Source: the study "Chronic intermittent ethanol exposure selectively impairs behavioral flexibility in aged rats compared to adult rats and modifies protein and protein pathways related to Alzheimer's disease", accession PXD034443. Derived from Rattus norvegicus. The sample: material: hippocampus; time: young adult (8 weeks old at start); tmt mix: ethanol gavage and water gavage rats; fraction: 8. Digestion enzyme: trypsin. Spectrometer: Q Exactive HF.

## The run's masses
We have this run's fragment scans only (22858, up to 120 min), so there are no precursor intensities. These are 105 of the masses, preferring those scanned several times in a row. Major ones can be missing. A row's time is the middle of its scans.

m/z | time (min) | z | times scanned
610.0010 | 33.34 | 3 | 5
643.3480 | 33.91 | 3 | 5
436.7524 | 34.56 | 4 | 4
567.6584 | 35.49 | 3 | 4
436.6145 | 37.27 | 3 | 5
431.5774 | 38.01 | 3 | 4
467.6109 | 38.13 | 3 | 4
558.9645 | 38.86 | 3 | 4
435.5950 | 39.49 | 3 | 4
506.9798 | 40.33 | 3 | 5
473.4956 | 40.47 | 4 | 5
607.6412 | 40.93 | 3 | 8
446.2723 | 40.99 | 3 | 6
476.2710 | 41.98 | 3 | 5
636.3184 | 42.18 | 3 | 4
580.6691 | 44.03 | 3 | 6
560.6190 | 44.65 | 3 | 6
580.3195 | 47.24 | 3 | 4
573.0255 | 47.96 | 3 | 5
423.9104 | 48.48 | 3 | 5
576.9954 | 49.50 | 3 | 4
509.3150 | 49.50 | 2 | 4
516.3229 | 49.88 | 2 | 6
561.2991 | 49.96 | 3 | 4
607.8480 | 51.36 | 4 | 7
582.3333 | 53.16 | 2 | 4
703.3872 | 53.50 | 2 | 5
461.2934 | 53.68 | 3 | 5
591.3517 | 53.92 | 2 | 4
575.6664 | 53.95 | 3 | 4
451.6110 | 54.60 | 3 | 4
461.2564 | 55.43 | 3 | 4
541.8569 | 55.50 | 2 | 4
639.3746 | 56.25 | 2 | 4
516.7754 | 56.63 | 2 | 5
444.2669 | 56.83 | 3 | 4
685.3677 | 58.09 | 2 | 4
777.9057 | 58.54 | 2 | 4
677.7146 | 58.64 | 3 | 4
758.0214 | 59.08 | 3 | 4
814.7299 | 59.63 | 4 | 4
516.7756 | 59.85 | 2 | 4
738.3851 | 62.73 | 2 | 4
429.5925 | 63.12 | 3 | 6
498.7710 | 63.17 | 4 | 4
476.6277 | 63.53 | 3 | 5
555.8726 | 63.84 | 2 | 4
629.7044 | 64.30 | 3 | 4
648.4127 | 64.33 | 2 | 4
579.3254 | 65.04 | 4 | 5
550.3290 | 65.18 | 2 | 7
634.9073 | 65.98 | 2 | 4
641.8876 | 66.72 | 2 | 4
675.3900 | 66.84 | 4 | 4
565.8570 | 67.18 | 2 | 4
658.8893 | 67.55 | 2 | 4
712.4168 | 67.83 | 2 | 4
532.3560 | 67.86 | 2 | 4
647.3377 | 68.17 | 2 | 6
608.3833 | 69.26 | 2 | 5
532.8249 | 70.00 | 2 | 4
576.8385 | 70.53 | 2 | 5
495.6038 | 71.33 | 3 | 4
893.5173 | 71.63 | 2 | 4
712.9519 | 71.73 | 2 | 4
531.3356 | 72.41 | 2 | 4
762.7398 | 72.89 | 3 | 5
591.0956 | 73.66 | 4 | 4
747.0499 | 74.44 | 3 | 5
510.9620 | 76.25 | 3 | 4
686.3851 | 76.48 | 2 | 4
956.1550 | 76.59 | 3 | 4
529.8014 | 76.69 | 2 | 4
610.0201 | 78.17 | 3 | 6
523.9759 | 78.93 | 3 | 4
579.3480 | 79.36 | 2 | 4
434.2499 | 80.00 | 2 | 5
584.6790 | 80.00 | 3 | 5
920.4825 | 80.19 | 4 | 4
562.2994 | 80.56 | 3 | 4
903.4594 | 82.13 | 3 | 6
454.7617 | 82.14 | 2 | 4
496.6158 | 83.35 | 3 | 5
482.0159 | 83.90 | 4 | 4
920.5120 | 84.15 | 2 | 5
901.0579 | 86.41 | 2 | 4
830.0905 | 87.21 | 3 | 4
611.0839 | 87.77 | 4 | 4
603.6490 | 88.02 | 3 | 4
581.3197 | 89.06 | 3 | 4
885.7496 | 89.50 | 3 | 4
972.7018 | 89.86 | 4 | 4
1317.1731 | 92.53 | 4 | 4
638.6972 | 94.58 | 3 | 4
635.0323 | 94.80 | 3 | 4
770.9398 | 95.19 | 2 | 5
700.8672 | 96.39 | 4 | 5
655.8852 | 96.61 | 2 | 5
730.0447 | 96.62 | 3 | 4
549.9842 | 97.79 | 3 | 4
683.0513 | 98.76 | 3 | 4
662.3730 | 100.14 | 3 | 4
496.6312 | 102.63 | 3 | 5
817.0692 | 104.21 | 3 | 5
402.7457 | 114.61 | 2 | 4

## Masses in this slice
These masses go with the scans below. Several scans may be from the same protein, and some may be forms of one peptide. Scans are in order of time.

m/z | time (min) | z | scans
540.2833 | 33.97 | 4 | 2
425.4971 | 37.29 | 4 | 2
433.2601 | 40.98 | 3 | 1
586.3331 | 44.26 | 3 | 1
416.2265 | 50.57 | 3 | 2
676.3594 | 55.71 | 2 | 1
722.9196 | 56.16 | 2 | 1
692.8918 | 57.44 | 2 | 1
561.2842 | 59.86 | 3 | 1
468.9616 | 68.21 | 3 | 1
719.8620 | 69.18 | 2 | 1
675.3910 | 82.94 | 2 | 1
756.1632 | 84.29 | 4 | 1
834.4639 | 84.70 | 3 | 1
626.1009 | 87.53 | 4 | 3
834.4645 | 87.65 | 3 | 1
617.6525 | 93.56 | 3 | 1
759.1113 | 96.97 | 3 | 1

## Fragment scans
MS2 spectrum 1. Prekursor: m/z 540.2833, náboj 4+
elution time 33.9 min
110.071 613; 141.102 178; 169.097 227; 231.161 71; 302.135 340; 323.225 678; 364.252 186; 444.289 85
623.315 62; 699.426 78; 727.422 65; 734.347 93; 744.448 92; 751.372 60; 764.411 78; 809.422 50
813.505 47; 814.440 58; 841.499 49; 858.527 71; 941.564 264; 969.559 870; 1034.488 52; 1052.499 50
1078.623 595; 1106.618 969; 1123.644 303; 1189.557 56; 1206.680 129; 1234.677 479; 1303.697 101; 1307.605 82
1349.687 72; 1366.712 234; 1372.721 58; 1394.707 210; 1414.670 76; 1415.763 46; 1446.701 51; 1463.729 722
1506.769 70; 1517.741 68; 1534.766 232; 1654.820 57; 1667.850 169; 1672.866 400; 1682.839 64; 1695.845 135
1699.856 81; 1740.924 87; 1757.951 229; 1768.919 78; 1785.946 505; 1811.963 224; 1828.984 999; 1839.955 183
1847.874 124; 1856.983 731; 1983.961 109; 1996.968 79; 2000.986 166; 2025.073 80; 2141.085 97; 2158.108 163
Peak labels: no assignments
Sequence: unidentified

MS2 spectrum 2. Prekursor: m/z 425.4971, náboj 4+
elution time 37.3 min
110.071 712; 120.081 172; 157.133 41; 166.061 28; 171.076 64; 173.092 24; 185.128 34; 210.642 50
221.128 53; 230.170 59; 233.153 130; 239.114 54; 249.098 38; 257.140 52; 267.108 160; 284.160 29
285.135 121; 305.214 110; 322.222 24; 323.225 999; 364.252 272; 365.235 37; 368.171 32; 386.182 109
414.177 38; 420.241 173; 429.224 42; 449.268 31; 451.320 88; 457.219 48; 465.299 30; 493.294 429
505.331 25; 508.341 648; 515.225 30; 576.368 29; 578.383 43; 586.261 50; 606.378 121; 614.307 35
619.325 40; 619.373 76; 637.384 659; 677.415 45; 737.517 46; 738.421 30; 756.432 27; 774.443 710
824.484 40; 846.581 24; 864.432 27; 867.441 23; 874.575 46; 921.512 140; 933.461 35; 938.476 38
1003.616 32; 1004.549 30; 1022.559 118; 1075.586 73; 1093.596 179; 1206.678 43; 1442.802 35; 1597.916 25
Peak labels:
- 451.32: y1
- 508.34: y2
- 637.38: y3
- 774.44: y4
- 921.51: y5
- 1022.56: y6
- 1093.60: y7
- 1206.68: y8
- 493.29: b2
- 606.38: b3
- 677.42: b4
- 619.37: y3-H2O
- 756.43: y4-H2O
- 1004.55: y6-H2O
- 1075.59: y7-H2O
- 465.30: a2
- 578.38: a3
- 157.13: int LA-CO
- 173.09: int AT
- 185.13: int LA
- 239.11: int HE-CO
- 249.10: int HE-H2O
- 257.14: int FH-CO
- 267.11: int HE
- 285.14: int FH
- 368.17: int TFH-H2O
- 386.18: int TFH
- 414.18: int FHE
- 457.22: int ATFH
- 515.23: int TFHE
- 110.07: imm H
- 120.08: imm F
- 305.21: whole tag
Sequence: (tmtpro)-TSLATFHEGK(tmtpro) - 0.99

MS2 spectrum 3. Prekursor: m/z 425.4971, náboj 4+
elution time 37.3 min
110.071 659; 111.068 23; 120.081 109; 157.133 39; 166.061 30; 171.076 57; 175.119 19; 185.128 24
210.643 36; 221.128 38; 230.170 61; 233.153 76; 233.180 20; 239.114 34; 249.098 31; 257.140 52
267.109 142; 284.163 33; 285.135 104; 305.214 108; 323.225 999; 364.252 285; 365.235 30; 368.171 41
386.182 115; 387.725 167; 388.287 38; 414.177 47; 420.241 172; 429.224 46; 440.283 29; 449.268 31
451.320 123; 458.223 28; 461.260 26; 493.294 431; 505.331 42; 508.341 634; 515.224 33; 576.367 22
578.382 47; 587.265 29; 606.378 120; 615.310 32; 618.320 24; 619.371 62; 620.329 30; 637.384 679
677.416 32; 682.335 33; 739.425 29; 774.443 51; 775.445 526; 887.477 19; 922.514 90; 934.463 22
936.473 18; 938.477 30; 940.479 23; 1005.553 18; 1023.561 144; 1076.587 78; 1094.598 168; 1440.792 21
Same precursor as scan 2 and at about the same time. The peaks in common include that scan's b2, b3, b4, y1, y2, y3 and y4.
Peak labels:
- 451.32: y1
- 508.34: y2
- 637.38: y3
- 774.44: y4
- 387.73: y4²⁺
- 461.26: y5²⁺
- 493.29: b2
- 606.38: b3
- 677.42: b4
- 619.37: y3-H2O
- 578.38: a3
- 157.13: int LA-CO
- 185.13: int LA
- 239.11: int HE-CO
- 249.10: int HE-H2O
- 257.14: int FH-CO
- 267.11: int HE
- 285.14: int FH
- 368.17: int TFH-H2O
- 386.18: int TFH
- 414.18: int FHE
- 515.22: int TFHE
- 110.07: imm H
- 120.08: imm F
- 305.21: whole tag
Sequence: (tmtpro)-TSLATFHEGK(tmtpro) - 0.99

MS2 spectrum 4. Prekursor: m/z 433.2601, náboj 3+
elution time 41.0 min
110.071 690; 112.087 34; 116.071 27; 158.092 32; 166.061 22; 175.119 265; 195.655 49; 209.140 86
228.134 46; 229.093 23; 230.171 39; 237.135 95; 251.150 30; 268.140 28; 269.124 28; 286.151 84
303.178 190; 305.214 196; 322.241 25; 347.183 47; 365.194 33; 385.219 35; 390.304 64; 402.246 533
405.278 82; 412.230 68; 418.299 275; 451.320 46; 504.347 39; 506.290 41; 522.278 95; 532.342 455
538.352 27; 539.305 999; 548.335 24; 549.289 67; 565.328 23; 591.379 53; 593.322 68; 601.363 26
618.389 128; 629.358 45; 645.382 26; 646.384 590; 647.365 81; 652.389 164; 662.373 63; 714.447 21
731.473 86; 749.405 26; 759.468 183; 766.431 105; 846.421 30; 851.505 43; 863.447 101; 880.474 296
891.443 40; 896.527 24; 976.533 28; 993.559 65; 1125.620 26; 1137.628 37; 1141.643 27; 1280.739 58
Peak labels:
- 175.12: y1
- 303.18: y2
- 402.25: y3
- 539.31: y4
- 652.39: y5
- 766.43: y6
- 880.47: y7
- 418.30: b1
- 532.34: b2
- 646.38: b3
- 759.47: b4
- 896.53: b5
- 158.09: y1-NH3
- 286.15: y2-NH3
- 385.22: y3-NH3
- 522.28: y4-NH3
- 749.41: y6-NH3
- 863.45: y7-NH3
- 629.36: b3-NH3
- 390.30: a1
- 504.35: a2
- 618.39: a3
- 731.47: a4
- 209.14: int HV-CO
- 228.13: int NL
- 229.09: int NN
- 237.14: int HV
- 251.15: int LH
- 365.19: int NLH
- 110.07: imm H
- 112.09: imm R-NH3
- 305.21: whole tag
Sequence: (tmtpro)-LNNLHVQR - 0.99

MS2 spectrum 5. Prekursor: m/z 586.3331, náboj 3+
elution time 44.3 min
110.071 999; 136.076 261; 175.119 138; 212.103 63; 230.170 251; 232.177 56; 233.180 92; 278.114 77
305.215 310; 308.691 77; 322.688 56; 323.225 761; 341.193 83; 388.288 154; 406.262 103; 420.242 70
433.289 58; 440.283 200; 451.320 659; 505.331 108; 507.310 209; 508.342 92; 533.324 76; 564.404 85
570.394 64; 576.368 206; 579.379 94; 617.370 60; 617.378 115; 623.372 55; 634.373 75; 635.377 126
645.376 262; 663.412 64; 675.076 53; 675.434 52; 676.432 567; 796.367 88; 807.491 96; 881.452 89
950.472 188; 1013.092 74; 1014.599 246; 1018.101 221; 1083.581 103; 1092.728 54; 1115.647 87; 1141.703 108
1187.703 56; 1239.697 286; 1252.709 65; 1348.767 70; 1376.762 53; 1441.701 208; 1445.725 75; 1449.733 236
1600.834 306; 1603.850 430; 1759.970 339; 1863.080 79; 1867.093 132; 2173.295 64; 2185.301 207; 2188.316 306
Peak labels: no assignments
Sequence: none found

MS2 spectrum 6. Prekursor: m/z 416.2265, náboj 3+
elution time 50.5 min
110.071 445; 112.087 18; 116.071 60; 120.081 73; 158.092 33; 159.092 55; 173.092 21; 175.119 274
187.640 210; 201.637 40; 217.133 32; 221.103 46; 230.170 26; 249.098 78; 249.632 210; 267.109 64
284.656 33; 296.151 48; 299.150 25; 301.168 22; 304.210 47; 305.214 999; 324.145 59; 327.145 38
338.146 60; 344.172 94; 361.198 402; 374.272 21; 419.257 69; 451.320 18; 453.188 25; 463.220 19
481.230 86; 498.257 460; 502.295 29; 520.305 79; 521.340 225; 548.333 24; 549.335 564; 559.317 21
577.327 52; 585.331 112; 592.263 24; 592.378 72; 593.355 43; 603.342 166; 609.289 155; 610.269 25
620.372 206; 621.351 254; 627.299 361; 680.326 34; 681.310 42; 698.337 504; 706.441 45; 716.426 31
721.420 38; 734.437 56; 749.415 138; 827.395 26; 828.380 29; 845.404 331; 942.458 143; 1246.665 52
Peak labels:
- 175.12: y1
- 361.20: y2
- 498.26: y3
- 249.63: y3²⁺
- 627.30: y4
- 698.34: y5
- 845.40: y6
- 549.34: b2
- 620.37: b3
- 749.42: b4
- 158.09: y1-NH3
- 344.17: y2-NH3
- 481.23: y3-NH3
- 609.29: y4-H2O
- 610.27: y4-NH3
- 680.33: y5-H2O
- 681.31: y5-NH3
- 827.40: y6-H2O
- 828.38: y6-NH3
- 374.27: a1
- 521.34: a2
- 592.38: a3
- 721.42: a4
- 1246.67: p
- 249.10: int EH-H2O
- 267.11: int EH
- 296.15: int HW-CO
- 324.15: int HW
- 338.15: int AEH
- 453.19: int EHW
- 110.07: imm H
- 112.09: imm R-NH3
- 120.08: imm F
- 159.09: imm W
- 305.21: whole tag
Sequence: (tmtpro)-PFAEHWR - 0.99

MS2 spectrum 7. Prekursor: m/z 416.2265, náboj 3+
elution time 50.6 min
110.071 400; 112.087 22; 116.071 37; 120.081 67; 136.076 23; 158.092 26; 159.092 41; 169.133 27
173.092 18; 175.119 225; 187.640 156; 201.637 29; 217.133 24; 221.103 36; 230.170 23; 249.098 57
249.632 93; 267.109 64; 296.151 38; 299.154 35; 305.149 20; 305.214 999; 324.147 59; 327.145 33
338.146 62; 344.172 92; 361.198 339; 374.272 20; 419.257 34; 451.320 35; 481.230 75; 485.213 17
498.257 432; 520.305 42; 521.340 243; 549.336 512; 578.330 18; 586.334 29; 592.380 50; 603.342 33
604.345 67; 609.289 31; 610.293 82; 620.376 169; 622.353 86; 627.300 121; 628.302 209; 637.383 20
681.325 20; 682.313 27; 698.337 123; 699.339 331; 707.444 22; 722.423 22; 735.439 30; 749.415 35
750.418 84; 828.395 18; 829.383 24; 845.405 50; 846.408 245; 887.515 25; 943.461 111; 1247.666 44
Same precursor as scan 6 and at about the same time. The peaks in common include scan 6's b4, y1, y2, y3, y3²⁺, y4, y5 and y6.
Peak labels:
- 175.12: y1
- 361.20: y2
- 498.26: y3
- 249.63: y3²⁺
- 627.30: y4
- 698.34: y5
- 845.41: y6
- 549.34: b2
- 620.38: b3
- 749.42: b4
- 158.09: y1-NH3
- 344.17: y2-NH3
- 481.23: y3-NH3
- 609.29: y4-H2O
- 305.15: y4-H2O²⁺
- 374.27: a1
- 521.34: a2
- 592.38: a3
- 249.10: int EH-H2O
- 267.11: int EH
- 296.15: int HW-CO
- 324.15: int HW
- 338.15: int AEH
- 485.21: int FAEH
- 110.07: imm H
- 112.09: imm R-NH3
- 120.08: imm F
- 159.09: imm W
- 305.21: whole tag
Sequence: (tmtpro)-PFAEHWR - 0.99

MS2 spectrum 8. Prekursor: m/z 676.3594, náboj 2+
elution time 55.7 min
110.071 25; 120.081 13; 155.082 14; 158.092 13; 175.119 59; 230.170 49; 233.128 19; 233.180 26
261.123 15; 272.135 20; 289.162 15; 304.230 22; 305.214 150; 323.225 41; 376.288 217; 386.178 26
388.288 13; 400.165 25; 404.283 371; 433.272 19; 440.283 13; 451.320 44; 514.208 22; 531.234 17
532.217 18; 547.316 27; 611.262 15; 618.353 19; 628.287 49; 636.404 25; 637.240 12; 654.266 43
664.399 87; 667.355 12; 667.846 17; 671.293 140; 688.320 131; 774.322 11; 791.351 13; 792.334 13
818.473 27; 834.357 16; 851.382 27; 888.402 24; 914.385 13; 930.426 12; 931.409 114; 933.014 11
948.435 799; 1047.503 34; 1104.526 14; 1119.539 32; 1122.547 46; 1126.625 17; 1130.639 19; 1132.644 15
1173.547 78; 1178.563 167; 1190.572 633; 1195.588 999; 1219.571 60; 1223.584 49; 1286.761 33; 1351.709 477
Peak labels:
- 175.12: y1
- 289.16: y2
- 688.32: y6
- 851.38: y7
- 948.44: y8
- 404.28: b1
- 664.40: b3
- 818.47: b5
- 158.09: y1-NH3
- 272.14: y2-NH3
- 386.18: y3-NH3
- 671.29: y6-NH3
- 834.36: y7-NH3
- 931.41: y8-NH3
- 376.29: a1
- 636.40: a3
- 667.36: p-H2O²⁺
- 667.85: p-NH3²⁺
- 1351.71: p
- 400.17: int PGMN
- 514.21: int PGMNN
- 305.21: whole tag
Sequence: (tmtpro)-VPYPGMNNR - 0.99

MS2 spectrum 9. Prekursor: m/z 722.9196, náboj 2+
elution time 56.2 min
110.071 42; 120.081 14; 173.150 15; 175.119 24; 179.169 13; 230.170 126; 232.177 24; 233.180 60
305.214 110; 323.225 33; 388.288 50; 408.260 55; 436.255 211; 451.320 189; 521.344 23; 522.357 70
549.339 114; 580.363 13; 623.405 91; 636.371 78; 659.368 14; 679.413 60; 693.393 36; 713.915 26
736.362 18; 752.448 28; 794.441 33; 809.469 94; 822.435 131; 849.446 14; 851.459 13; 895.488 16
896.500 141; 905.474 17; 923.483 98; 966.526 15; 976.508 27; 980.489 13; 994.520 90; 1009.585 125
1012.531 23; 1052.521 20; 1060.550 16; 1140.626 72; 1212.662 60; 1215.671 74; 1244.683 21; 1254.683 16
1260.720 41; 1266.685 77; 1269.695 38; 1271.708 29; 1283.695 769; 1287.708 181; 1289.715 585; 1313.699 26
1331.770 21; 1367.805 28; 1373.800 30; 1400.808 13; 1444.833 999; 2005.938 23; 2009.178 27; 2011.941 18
Peak labels:
- 451.32: y1
- 522.36: y2
- 623.41: y3
- 752.45: y4
- 809.47: y5
- 896.50: y6
- 1009.59: y7
- 436.26: b1
- 549.34: b2
- 636.37: b3
- 693.39: b4
- 822.44: b5
- 923.48: b6
- 994.52: b7
- 905.47: b6-H2O
- 976.51: b7-H2O
- 408.26: a1
- 521.34: a2
- 794.44: a5
- 895.49: a6
- 966.53: a7
- 713.92: p-H2O²⁺
- 1444.83: p
- 305.21: whole tag
Sequence: (tmtpro)-MLSGETAK(tmtpro) - 0.99

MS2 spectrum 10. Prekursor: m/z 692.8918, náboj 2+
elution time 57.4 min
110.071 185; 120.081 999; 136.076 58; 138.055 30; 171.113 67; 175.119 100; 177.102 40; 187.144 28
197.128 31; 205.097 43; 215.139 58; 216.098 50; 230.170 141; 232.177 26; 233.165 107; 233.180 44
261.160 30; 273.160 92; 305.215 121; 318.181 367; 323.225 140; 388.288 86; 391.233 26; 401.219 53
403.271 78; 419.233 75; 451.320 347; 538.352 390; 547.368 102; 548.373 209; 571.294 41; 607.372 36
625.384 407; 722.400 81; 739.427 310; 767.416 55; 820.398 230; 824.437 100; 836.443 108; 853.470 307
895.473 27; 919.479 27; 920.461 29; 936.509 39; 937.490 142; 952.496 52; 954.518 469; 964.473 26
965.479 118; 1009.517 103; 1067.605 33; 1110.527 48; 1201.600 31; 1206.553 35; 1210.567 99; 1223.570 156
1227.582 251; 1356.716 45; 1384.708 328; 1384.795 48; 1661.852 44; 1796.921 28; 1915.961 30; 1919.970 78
Peak labels:
- 451.32: y1
- 538.35: y2
- 625.38: y3
- 739.43: y4
- 853.47: y5
- 954.52: y6
- 1067.61: y7
- 171.11: b2
- 318.18: b3
- 607.37: y3-H2O
- 722.40: y4-NH3
- 836.44: y5-NH3
- 936.51: y6-H2O
- 937.49: y6-NH3
- 177.10: int GF-CO
- 187.14: int IT-CO
- 197.13: int IT-H2O
- 205.10: int GF
- 215.14: int IT
- 216.10: int TN
- 233.17: int FI-CO
- 261.16: int FI
- 120.08: imm F
- 305.22: whole tag
Sequence: LGFITNNSSK(tmtpro) - 0.99

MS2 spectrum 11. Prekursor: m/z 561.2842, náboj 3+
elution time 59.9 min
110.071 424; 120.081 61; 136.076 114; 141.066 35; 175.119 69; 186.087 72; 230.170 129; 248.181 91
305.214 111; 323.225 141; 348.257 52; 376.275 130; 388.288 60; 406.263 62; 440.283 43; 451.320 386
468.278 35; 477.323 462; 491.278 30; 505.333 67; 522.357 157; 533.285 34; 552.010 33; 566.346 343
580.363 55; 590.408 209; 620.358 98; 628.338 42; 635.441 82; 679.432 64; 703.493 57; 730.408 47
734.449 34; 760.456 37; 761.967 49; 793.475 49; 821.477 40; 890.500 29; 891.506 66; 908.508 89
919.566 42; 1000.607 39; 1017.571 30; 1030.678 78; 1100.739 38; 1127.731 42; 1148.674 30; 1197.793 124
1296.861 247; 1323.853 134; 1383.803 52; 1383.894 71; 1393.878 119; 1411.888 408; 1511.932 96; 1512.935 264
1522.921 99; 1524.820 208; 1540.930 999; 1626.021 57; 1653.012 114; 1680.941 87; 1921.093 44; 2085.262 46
Peak labels:
- 451.32: y1
- 566.35: y2
- 679.43: y3
- 793.48: y4
- 186.09: b2
- 305.21: whole tag
Sequence: ANAGEESVMNLDK(tmtpro) - 0.85 or none of these - 0.15

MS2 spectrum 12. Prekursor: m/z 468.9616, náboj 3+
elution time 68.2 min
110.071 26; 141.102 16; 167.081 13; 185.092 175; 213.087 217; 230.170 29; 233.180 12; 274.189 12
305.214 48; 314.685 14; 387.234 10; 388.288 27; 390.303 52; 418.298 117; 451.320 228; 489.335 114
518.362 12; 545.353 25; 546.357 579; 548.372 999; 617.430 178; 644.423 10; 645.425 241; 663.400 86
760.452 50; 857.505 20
Peak labels:
- 451.32: y1
- 548.37: y2
- 663.40: y3
- 760.45: y4
- 418.30: b1
- 489.34: b2
- 546.36: b3
- 645.43: b4
- 857.51: b6
- 390.30: a1
- 518.36: a3
- 617.43: a4
- 185.09: int PD-CO
- 213.09: int PD
- 305.21: whole tag
Sequence: (tmtpro)-LAGVPDPK(tmtpro) - 0.99

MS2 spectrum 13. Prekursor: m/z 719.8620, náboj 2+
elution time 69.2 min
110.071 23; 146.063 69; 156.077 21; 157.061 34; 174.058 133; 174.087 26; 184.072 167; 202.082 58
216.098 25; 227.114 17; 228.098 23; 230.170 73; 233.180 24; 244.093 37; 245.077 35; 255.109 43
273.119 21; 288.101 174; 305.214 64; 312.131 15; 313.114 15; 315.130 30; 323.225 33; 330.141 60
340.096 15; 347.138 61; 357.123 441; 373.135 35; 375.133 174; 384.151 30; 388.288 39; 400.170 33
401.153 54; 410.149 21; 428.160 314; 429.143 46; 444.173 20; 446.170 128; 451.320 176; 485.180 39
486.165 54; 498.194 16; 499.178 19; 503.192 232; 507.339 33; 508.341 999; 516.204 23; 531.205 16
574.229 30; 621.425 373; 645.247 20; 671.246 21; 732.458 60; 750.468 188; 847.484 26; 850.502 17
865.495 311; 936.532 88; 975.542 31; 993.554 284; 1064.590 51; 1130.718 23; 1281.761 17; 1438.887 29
Peak labels:
- 451.32: y1
- 508.34: y2
- 621.43: y3
- 750.47: y4
- 865.50: y5
- 936.53: y6
- 993.55: y7
- 1064.59: y8
- 174.06: b1
- 288.10: b2
- 375.13: b3
- 446.17: b4
- 503.19: b5
- 574.23: b6
- 732.46: y4-H2O
- 847.48: y5-H2O
- 975.54: y7-H2O
- 357.12: b3-H2O
- 428.16: b4-H2O
- 429.14: b4-NH3
- 485.18: b5-H2O
- 486.17: b5-NH3
- 671.25: b7-H2O
- 146.06: a1
- 347.14: a3
- 174.09: int NS-CO
- 184.07: int NS-H2O
- 202.08: int NS
- 216.10: int SAG
- 244.09: int GAD
- 245.08: int DE
- 255.11: int NSA-H2O
- 273.12: int NSA
- 315.13: int AGAD
- 330.14: int NSAG
- 373.14: int GADE
- 305.21: whole tag
Sequence: (ac)-MNSAGADEIGK(tmtpro) - 0.99

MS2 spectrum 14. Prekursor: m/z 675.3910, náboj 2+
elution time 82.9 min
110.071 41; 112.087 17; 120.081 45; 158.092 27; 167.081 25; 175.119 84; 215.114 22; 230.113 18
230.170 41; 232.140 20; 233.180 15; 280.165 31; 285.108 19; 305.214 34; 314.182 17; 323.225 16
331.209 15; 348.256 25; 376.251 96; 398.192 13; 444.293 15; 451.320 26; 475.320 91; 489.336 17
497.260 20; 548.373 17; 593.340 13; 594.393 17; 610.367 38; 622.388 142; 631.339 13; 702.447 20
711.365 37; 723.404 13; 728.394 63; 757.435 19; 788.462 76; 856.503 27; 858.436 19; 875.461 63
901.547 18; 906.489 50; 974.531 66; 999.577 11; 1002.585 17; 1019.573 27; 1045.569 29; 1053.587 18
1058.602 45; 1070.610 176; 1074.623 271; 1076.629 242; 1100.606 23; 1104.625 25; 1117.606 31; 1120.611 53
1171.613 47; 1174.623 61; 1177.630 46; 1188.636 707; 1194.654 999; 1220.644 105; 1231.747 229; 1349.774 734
Peak labels: no assignments
Sequence: no confident match

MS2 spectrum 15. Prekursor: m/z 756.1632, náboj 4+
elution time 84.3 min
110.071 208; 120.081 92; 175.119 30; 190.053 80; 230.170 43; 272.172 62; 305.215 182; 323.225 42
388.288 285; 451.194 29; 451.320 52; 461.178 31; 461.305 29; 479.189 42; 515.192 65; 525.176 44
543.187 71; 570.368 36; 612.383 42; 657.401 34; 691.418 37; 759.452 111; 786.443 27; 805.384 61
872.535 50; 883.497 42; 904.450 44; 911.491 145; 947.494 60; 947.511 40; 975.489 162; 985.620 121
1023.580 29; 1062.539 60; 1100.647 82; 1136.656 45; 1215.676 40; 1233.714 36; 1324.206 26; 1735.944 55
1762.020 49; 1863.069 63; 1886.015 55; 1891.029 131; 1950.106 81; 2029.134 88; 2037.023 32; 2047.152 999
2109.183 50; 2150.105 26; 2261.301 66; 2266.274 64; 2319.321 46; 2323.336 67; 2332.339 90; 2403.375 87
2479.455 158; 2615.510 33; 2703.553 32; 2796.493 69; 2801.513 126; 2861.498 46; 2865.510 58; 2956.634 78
Peak labels:
- 175.12: y1
- 272.17: y2
- 612.38: y5
- 759.45: y6
- 872.54: y7
- 985.62: y8
- 1100.65: y9
- 1215.68: y10
- 1762.02: y12
- 1863.07: y13
- 1950.11: y14
- 2047.15: y15
- 2479.46: y16
- 2703.55: y18
- 190.05: b1
- 543.19: b4
- 975.49: b5
- 2037.02: b12
- 2150.11: b13
- 2029.13: y15-H2O
- 479.19: b4-CH4SO
- 525.18: b4-H2O
- 911.49: b5-CH4SO
- 515.19: a4
- 947.49: a5
- 570.37: int HK(tmtpro)
- 657.40: int SHK(tmtpro)
- 786.44: int ESHK(tmtpro)
- 947.51: int PSTNK(tmtpro)D
- 110.07: imm H
- 120.08: imm F
- 305.22: whole tag
Sequence: (ac)-M(ox)ESHK(tmtpro)PSTNK(tmtpro)DDLIFNIIPR - 0.99

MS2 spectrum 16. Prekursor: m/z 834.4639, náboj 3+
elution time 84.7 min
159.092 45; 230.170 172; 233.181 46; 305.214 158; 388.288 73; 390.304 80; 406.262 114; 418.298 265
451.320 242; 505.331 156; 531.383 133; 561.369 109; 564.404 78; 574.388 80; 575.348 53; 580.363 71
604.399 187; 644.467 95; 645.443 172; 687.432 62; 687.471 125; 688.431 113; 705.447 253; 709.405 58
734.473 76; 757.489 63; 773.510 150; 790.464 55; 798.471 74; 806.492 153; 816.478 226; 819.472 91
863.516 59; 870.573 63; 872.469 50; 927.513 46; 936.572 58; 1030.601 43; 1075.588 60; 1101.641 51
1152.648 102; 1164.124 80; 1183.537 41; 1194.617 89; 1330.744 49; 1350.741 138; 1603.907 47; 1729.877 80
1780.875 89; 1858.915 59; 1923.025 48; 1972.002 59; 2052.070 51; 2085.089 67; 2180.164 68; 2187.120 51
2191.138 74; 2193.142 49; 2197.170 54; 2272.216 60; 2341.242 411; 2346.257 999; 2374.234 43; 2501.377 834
Peak labels:
- 451.32: y1
- 564.40: y2
- 798.47: y4
- 927.51: y5
- 561.37: b3
- 757.49: b5
- 870.57: b6
- 1030.60: b7
- 1101.64: b8
- 1330.74: b10
- 734.47: y4-CH4SO
- 863.52: y5-CH4SO
- 2501.38: p
- 305.21: whole tag
Sequence: AGK(tmtpro)PVIC(cam)ATQMLESM(ox)IK(tmtpro) - 0.90

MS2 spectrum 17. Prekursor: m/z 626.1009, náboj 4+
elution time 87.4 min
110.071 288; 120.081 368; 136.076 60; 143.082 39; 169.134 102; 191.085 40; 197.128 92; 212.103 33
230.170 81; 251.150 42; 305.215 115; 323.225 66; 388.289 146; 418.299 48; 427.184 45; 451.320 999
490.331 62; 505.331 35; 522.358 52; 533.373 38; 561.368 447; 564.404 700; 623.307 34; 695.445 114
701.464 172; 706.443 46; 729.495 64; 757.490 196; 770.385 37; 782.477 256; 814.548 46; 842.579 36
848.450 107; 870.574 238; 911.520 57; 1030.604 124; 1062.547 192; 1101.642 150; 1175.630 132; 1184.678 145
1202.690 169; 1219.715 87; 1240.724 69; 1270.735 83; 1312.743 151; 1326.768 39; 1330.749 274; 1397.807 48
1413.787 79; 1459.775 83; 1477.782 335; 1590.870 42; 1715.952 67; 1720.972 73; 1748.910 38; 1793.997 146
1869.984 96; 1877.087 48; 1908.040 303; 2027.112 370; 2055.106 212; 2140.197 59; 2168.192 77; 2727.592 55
Same neutral mass as scan 16, at another charge, but 3 min later. A modification may sit on another residue here, which would move the fragments between the two sites. The peaks in common include that scan's b3, b5, b6, b7, b8, b10, y1 and y2.
Peak labels:
- 451.32: y1
- 564.40: y2
- 695.45: y3
- 782.48: y4
- 911.52: y5
- 561.37: b3
- 757.49: b5
- 870.57: b6
- 1030.60: b7
- 1101.64: b8
- 1202.69: b9
- 1330.75: b10
- 1477.78: b11
- 1590.87: b12
- 1184.68: b9-H2O
- 1312.74: b10-H2O
- 1413.79: b11-CH4SO
- 1459.78: b11-H2O
- 533.37: a3
- 729.50: a5
- 842.58: a6
- 169.13: int PV-CO
- 197.13: int PV
- 490.33: int GK(tmtpro)
- 305.22: whole tag
Sequence: AGK(tmtpro)PVIC(cam)ATQM(ox)LESMIK(tmtpro) - 0.99

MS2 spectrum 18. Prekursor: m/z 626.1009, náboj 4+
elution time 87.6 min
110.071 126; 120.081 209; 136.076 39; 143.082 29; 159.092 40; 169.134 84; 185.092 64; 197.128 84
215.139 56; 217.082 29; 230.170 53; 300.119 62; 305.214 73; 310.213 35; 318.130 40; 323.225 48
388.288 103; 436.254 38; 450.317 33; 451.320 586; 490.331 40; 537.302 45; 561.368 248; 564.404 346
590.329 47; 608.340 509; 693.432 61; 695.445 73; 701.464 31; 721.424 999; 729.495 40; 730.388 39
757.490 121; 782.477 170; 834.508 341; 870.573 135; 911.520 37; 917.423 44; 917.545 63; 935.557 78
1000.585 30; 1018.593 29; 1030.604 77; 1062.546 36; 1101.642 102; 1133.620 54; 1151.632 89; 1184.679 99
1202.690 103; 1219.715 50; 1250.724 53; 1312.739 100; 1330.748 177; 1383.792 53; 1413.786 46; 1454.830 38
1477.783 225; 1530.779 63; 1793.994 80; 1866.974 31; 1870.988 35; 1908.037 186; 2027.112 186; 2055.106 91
The same precursor as scan 17 and at about the same time. Recurring here: that scan's b9, b10, b11, y1, y2, y3, y4 and y5.
Peak labels:
- 451.32: y1
- 564.40: y2
- 695.45: y3
- 782.48: y4
- 911.52: y5
- 608.34: y16⁴⁺
- 561.37: b3
- 757.49: b5
- 870.57: b6
- 1030.60: b7
- 1101.64: b8
- 1202.69: b9
- 1330.75: b10
- 1477.78: b11
- 1184.68: b9-H2O
- 1312.74: b10-H2O
- 1413.79: b11-CH4SO
- 730.39: b11-H2O²⁺
- 729.50: a5
- 310.21: int PVI
- 305.21: whole tag
Sequence: AGK(tmtpro)PVIC(cam)ATQM(ox)LESMIK(tmtpro) - 0.99

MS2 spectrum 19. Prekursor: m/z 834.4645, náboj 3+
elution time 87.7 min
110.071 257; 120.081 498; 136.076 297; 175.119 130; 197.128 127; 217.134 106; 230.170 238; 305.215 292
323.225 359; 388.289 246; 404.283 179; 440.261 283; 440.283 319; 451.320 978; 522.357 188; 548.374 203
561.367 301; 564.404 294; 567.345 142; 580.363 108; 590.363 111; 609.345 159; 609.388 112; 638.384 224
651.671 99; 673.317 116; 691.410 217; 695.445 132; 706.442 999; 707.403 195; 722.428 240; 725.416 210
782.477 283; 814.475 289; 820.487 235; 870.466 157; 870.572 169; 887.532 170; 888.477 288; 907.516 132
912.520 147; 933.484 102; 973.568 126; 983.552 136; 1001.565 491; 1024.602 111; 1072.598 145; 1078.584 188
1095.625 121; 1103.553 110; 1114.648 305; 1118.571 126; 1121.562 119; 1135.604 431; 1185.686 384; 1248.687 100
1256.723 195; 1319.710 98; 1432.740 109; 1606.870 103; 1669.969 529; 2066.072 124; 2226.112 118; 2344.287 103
The same precursor as scan 16, but 3 min later. A modification may sit on another residue here, which would move the fragments between the two sites. The peaks in common include scan 16's b3, b6, y1 and y2.
Peak labels:
- 451.32: y1
- 564.40: y2
- 695.45: y3
- 782.48: y4
- 1024.60: y6
- 561.37: b3
- 870.57: b6
- 305.22: whole tag
Sequence: AGK(tmtpro)PVIC(cam)ATQM(ox)LESMIK(tmtpro) - 0.90

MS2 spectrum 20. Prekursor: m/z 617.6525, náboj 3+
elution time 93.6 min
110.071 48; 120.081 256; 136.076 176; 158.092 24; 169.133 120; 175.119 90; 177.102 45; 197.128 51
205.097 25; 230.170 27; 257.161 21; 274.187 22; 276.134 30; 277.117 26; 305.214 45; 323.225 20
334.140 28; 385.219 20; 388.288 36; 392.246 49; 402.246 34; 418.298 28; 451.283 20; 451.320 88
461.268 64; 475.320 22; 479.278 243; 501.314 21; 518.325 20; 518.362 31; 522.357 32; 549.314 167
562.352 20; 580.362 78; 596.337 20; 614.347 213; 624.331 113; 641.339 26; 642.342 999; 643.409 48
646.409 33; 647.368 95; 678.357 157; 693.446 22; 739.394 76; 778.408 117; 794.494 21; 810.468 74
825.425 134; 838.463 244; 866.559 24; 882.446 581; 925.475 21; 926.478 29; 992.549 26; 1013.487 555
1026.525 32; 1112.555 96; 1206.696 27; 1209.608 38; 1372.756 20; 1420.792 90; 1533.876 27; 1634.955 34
Peak labels:
- 175.12: y1
- 274.19: y2
- 402.25: y3
- 549.31: y4
- 678.36: y5
- 825.43: y6
- 882.45: y7
- 1013.49: y8
- 1112.56: y9
- 1209.61: y10
- 392.25: b1
- 479.28: b2
- 642.34: b3
- 739.39: b4
- 838.46: b5
- 1026.53: b7
- 158.09: y1-NH3
- 257.16: y2-NH3
- 385.22: y3-NH3
- 461.27: b2-H2O
- 624.33: b3-H2O
- 451.28: a2
- 614.35: a3
- 810.47: a5
- 169.13: int PV-CO
- 177.10: int GF-CO
- 197.13: int PV
- 205.10: int GF
- 276.13: int FQ
- 277.12: int FE
- 334.14: int GFE
- 120.08: imm F
- 136.08: imm Y
- 305.21: whole tag
Sequence: (tmtpro)-SSYPVMGFEFQVR - 0.99
Another precursor seems to contribute: (tmtpro)-NVEMFMTIEK(tmtpro) (3+), giving y1 451.32, b2 518.33, y2 580.36, b3 647.37, y3 693.45, b4 778.41, y4 794.49, b5 925.48

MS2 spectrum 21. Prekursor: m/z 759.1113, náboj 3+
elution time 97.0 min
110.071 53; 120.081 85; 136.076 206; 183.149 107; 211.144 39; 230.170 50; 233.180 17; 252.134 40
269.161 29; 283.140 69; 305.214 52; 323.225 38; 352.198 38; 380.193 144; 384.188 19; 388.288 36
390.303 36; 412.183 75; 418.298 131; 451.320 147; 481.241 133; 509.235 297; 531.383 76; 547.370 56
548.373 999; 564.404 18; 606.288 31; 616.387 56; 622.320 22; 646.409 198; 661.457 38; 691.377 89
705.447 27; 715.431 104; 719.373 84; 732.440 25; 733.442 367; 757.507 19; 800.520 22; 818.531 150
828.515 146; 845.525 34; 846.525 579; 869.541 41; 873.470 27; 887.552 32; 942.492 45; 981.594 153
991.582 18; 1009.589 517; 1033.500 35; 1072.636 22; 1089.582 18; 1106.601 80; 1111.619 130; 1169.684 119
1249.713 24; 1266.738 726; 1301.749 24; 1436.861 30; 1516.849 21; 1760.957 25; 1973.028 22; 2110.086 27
Peak labels:
- 451.32: y1
- 548.37: y2
- 661.46: y3
- 887.55: y5
- 1072.64: y7
- 1169.68: y8
- 1266.74: y9
- 418.30: b1
- 531.38: b2
- 646.41: b3
- 733.44: b4
- 846.53: b5
- 1009.59: b6
- 869.54: y5-H2O
- 1249.71: y9-NH3
- 715.43: b4-H2O
- 828.52: b5-H2O
- 991.58: b6-H2O
- 390.30: a1
- 705.45: a4
- 818.53: a5
- 981.59: a6
- 183.15: int PI-CO
- 211.14: int PI
- 252.13: int PPG
- 283.14: int PGQ
- 380.19: int PPGQ
- 412.18: int PGQE
- 509.24: int PPGQE
- 606.29: int PPGQEP
- 622.32: int PGQEPI
- 136.08: imm Y
- 305.21: whole tag
Sequence: (tmtpro)-LIN(deam)SLYPPGQEPIPK(tmtpro) - 0.99

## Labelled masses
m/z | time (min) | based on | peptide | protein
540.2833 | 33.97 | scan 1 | unlabelled | -
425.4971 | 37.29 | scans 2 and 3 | (tmtpro)-TSLATFHEGK(tmtpro) | Wdfy1
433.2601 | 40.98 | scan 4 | (tmtpro)-LNNLHVQR | Gid8
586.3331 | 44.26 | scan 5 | unlabelled | -
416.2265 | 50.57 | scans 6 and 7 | (tmtpro)-PFAEHWR | Sdha
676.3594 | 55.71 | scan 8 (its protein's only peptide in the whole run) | (tmtpro)-VPYPGMNNR | Fyn (or a close relative) (rests on one peptide)
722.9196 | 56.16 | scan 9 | (tmtpro)-MLSGETAK(tmtpro) | Pkm (or a close relative)
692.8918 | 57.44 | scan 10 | LGFITNNSSK(tmtpro) | Pgp
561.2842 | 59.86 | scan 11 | ANAGEESVMNLDK(tmtpro) | Sdha
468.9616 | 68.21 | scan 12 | (tmtpro)-LAGVPDPK(tmtpro) | Pgp
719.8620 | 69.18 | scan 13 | (ac)-MNSAGADEIGK(tmtpro) | Dazap1
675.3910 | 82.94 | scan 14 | unlabelled | -
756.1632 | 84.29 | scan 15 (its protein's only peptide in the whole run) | (ac)-M(ox)ESHK(tmtpro)PSTNK(tmtpro)DDLIFNIIPR | Tmem126a (rests on one peptide)
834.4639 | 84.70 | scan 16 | AGK(tmtpro)PVIC(cam)ATQMLESM(ox)IK(tmtpro) | Pkm
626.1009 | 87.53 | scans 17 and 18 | AGK(tmtpro)PVIC(cam)ATQM(ox)LESMIK(tmtpro) | Pkm
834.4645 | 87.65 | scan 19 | AGK(tmtpro)PVIC(cam)ATQM(ox)LESMIK(tmtpro) | Pkm
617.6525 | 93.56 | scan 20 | (tmtpro)-SSYPVMGFEFQVR | Wdfy1
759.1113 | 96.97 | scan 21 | (tmtpro)-LIN(deam)SLYPPGQEPIPK(tmtpro) | Tagln3

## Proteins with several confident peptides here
- Scans 2, 3 and 20: 2 peptides of WD repeat and FYVE domain-containing protein 1 (Wdfy1, A0A0G2K3L8). These scans cover residues 330-342 and 357-366 of its 410 residues.
- Scans 6, 7 and 11: 2 peptides of Succinate dehydrogenase [ubiquinone] flavoprotein subunit, mitochondrial (Sdha, Q920L2). These scans cover residues 478-490 and 609-615 of its 656 residues.
- Scans 9, 16, 17, 18 and 19: 2 peptides of Pyruvate kinase PKM (Pkm, P11980). These scans cover residues 320-336 and 360-367 of its 531 residues. 1 of the peptides could also come from a close relative.
- Scans 10 and 12: 2 peptides of Glycerol-3-phosphate phosphatase (Pgp, D3ZDK7). These scans cover residues 63-72 and 113-120 of its 321 residues.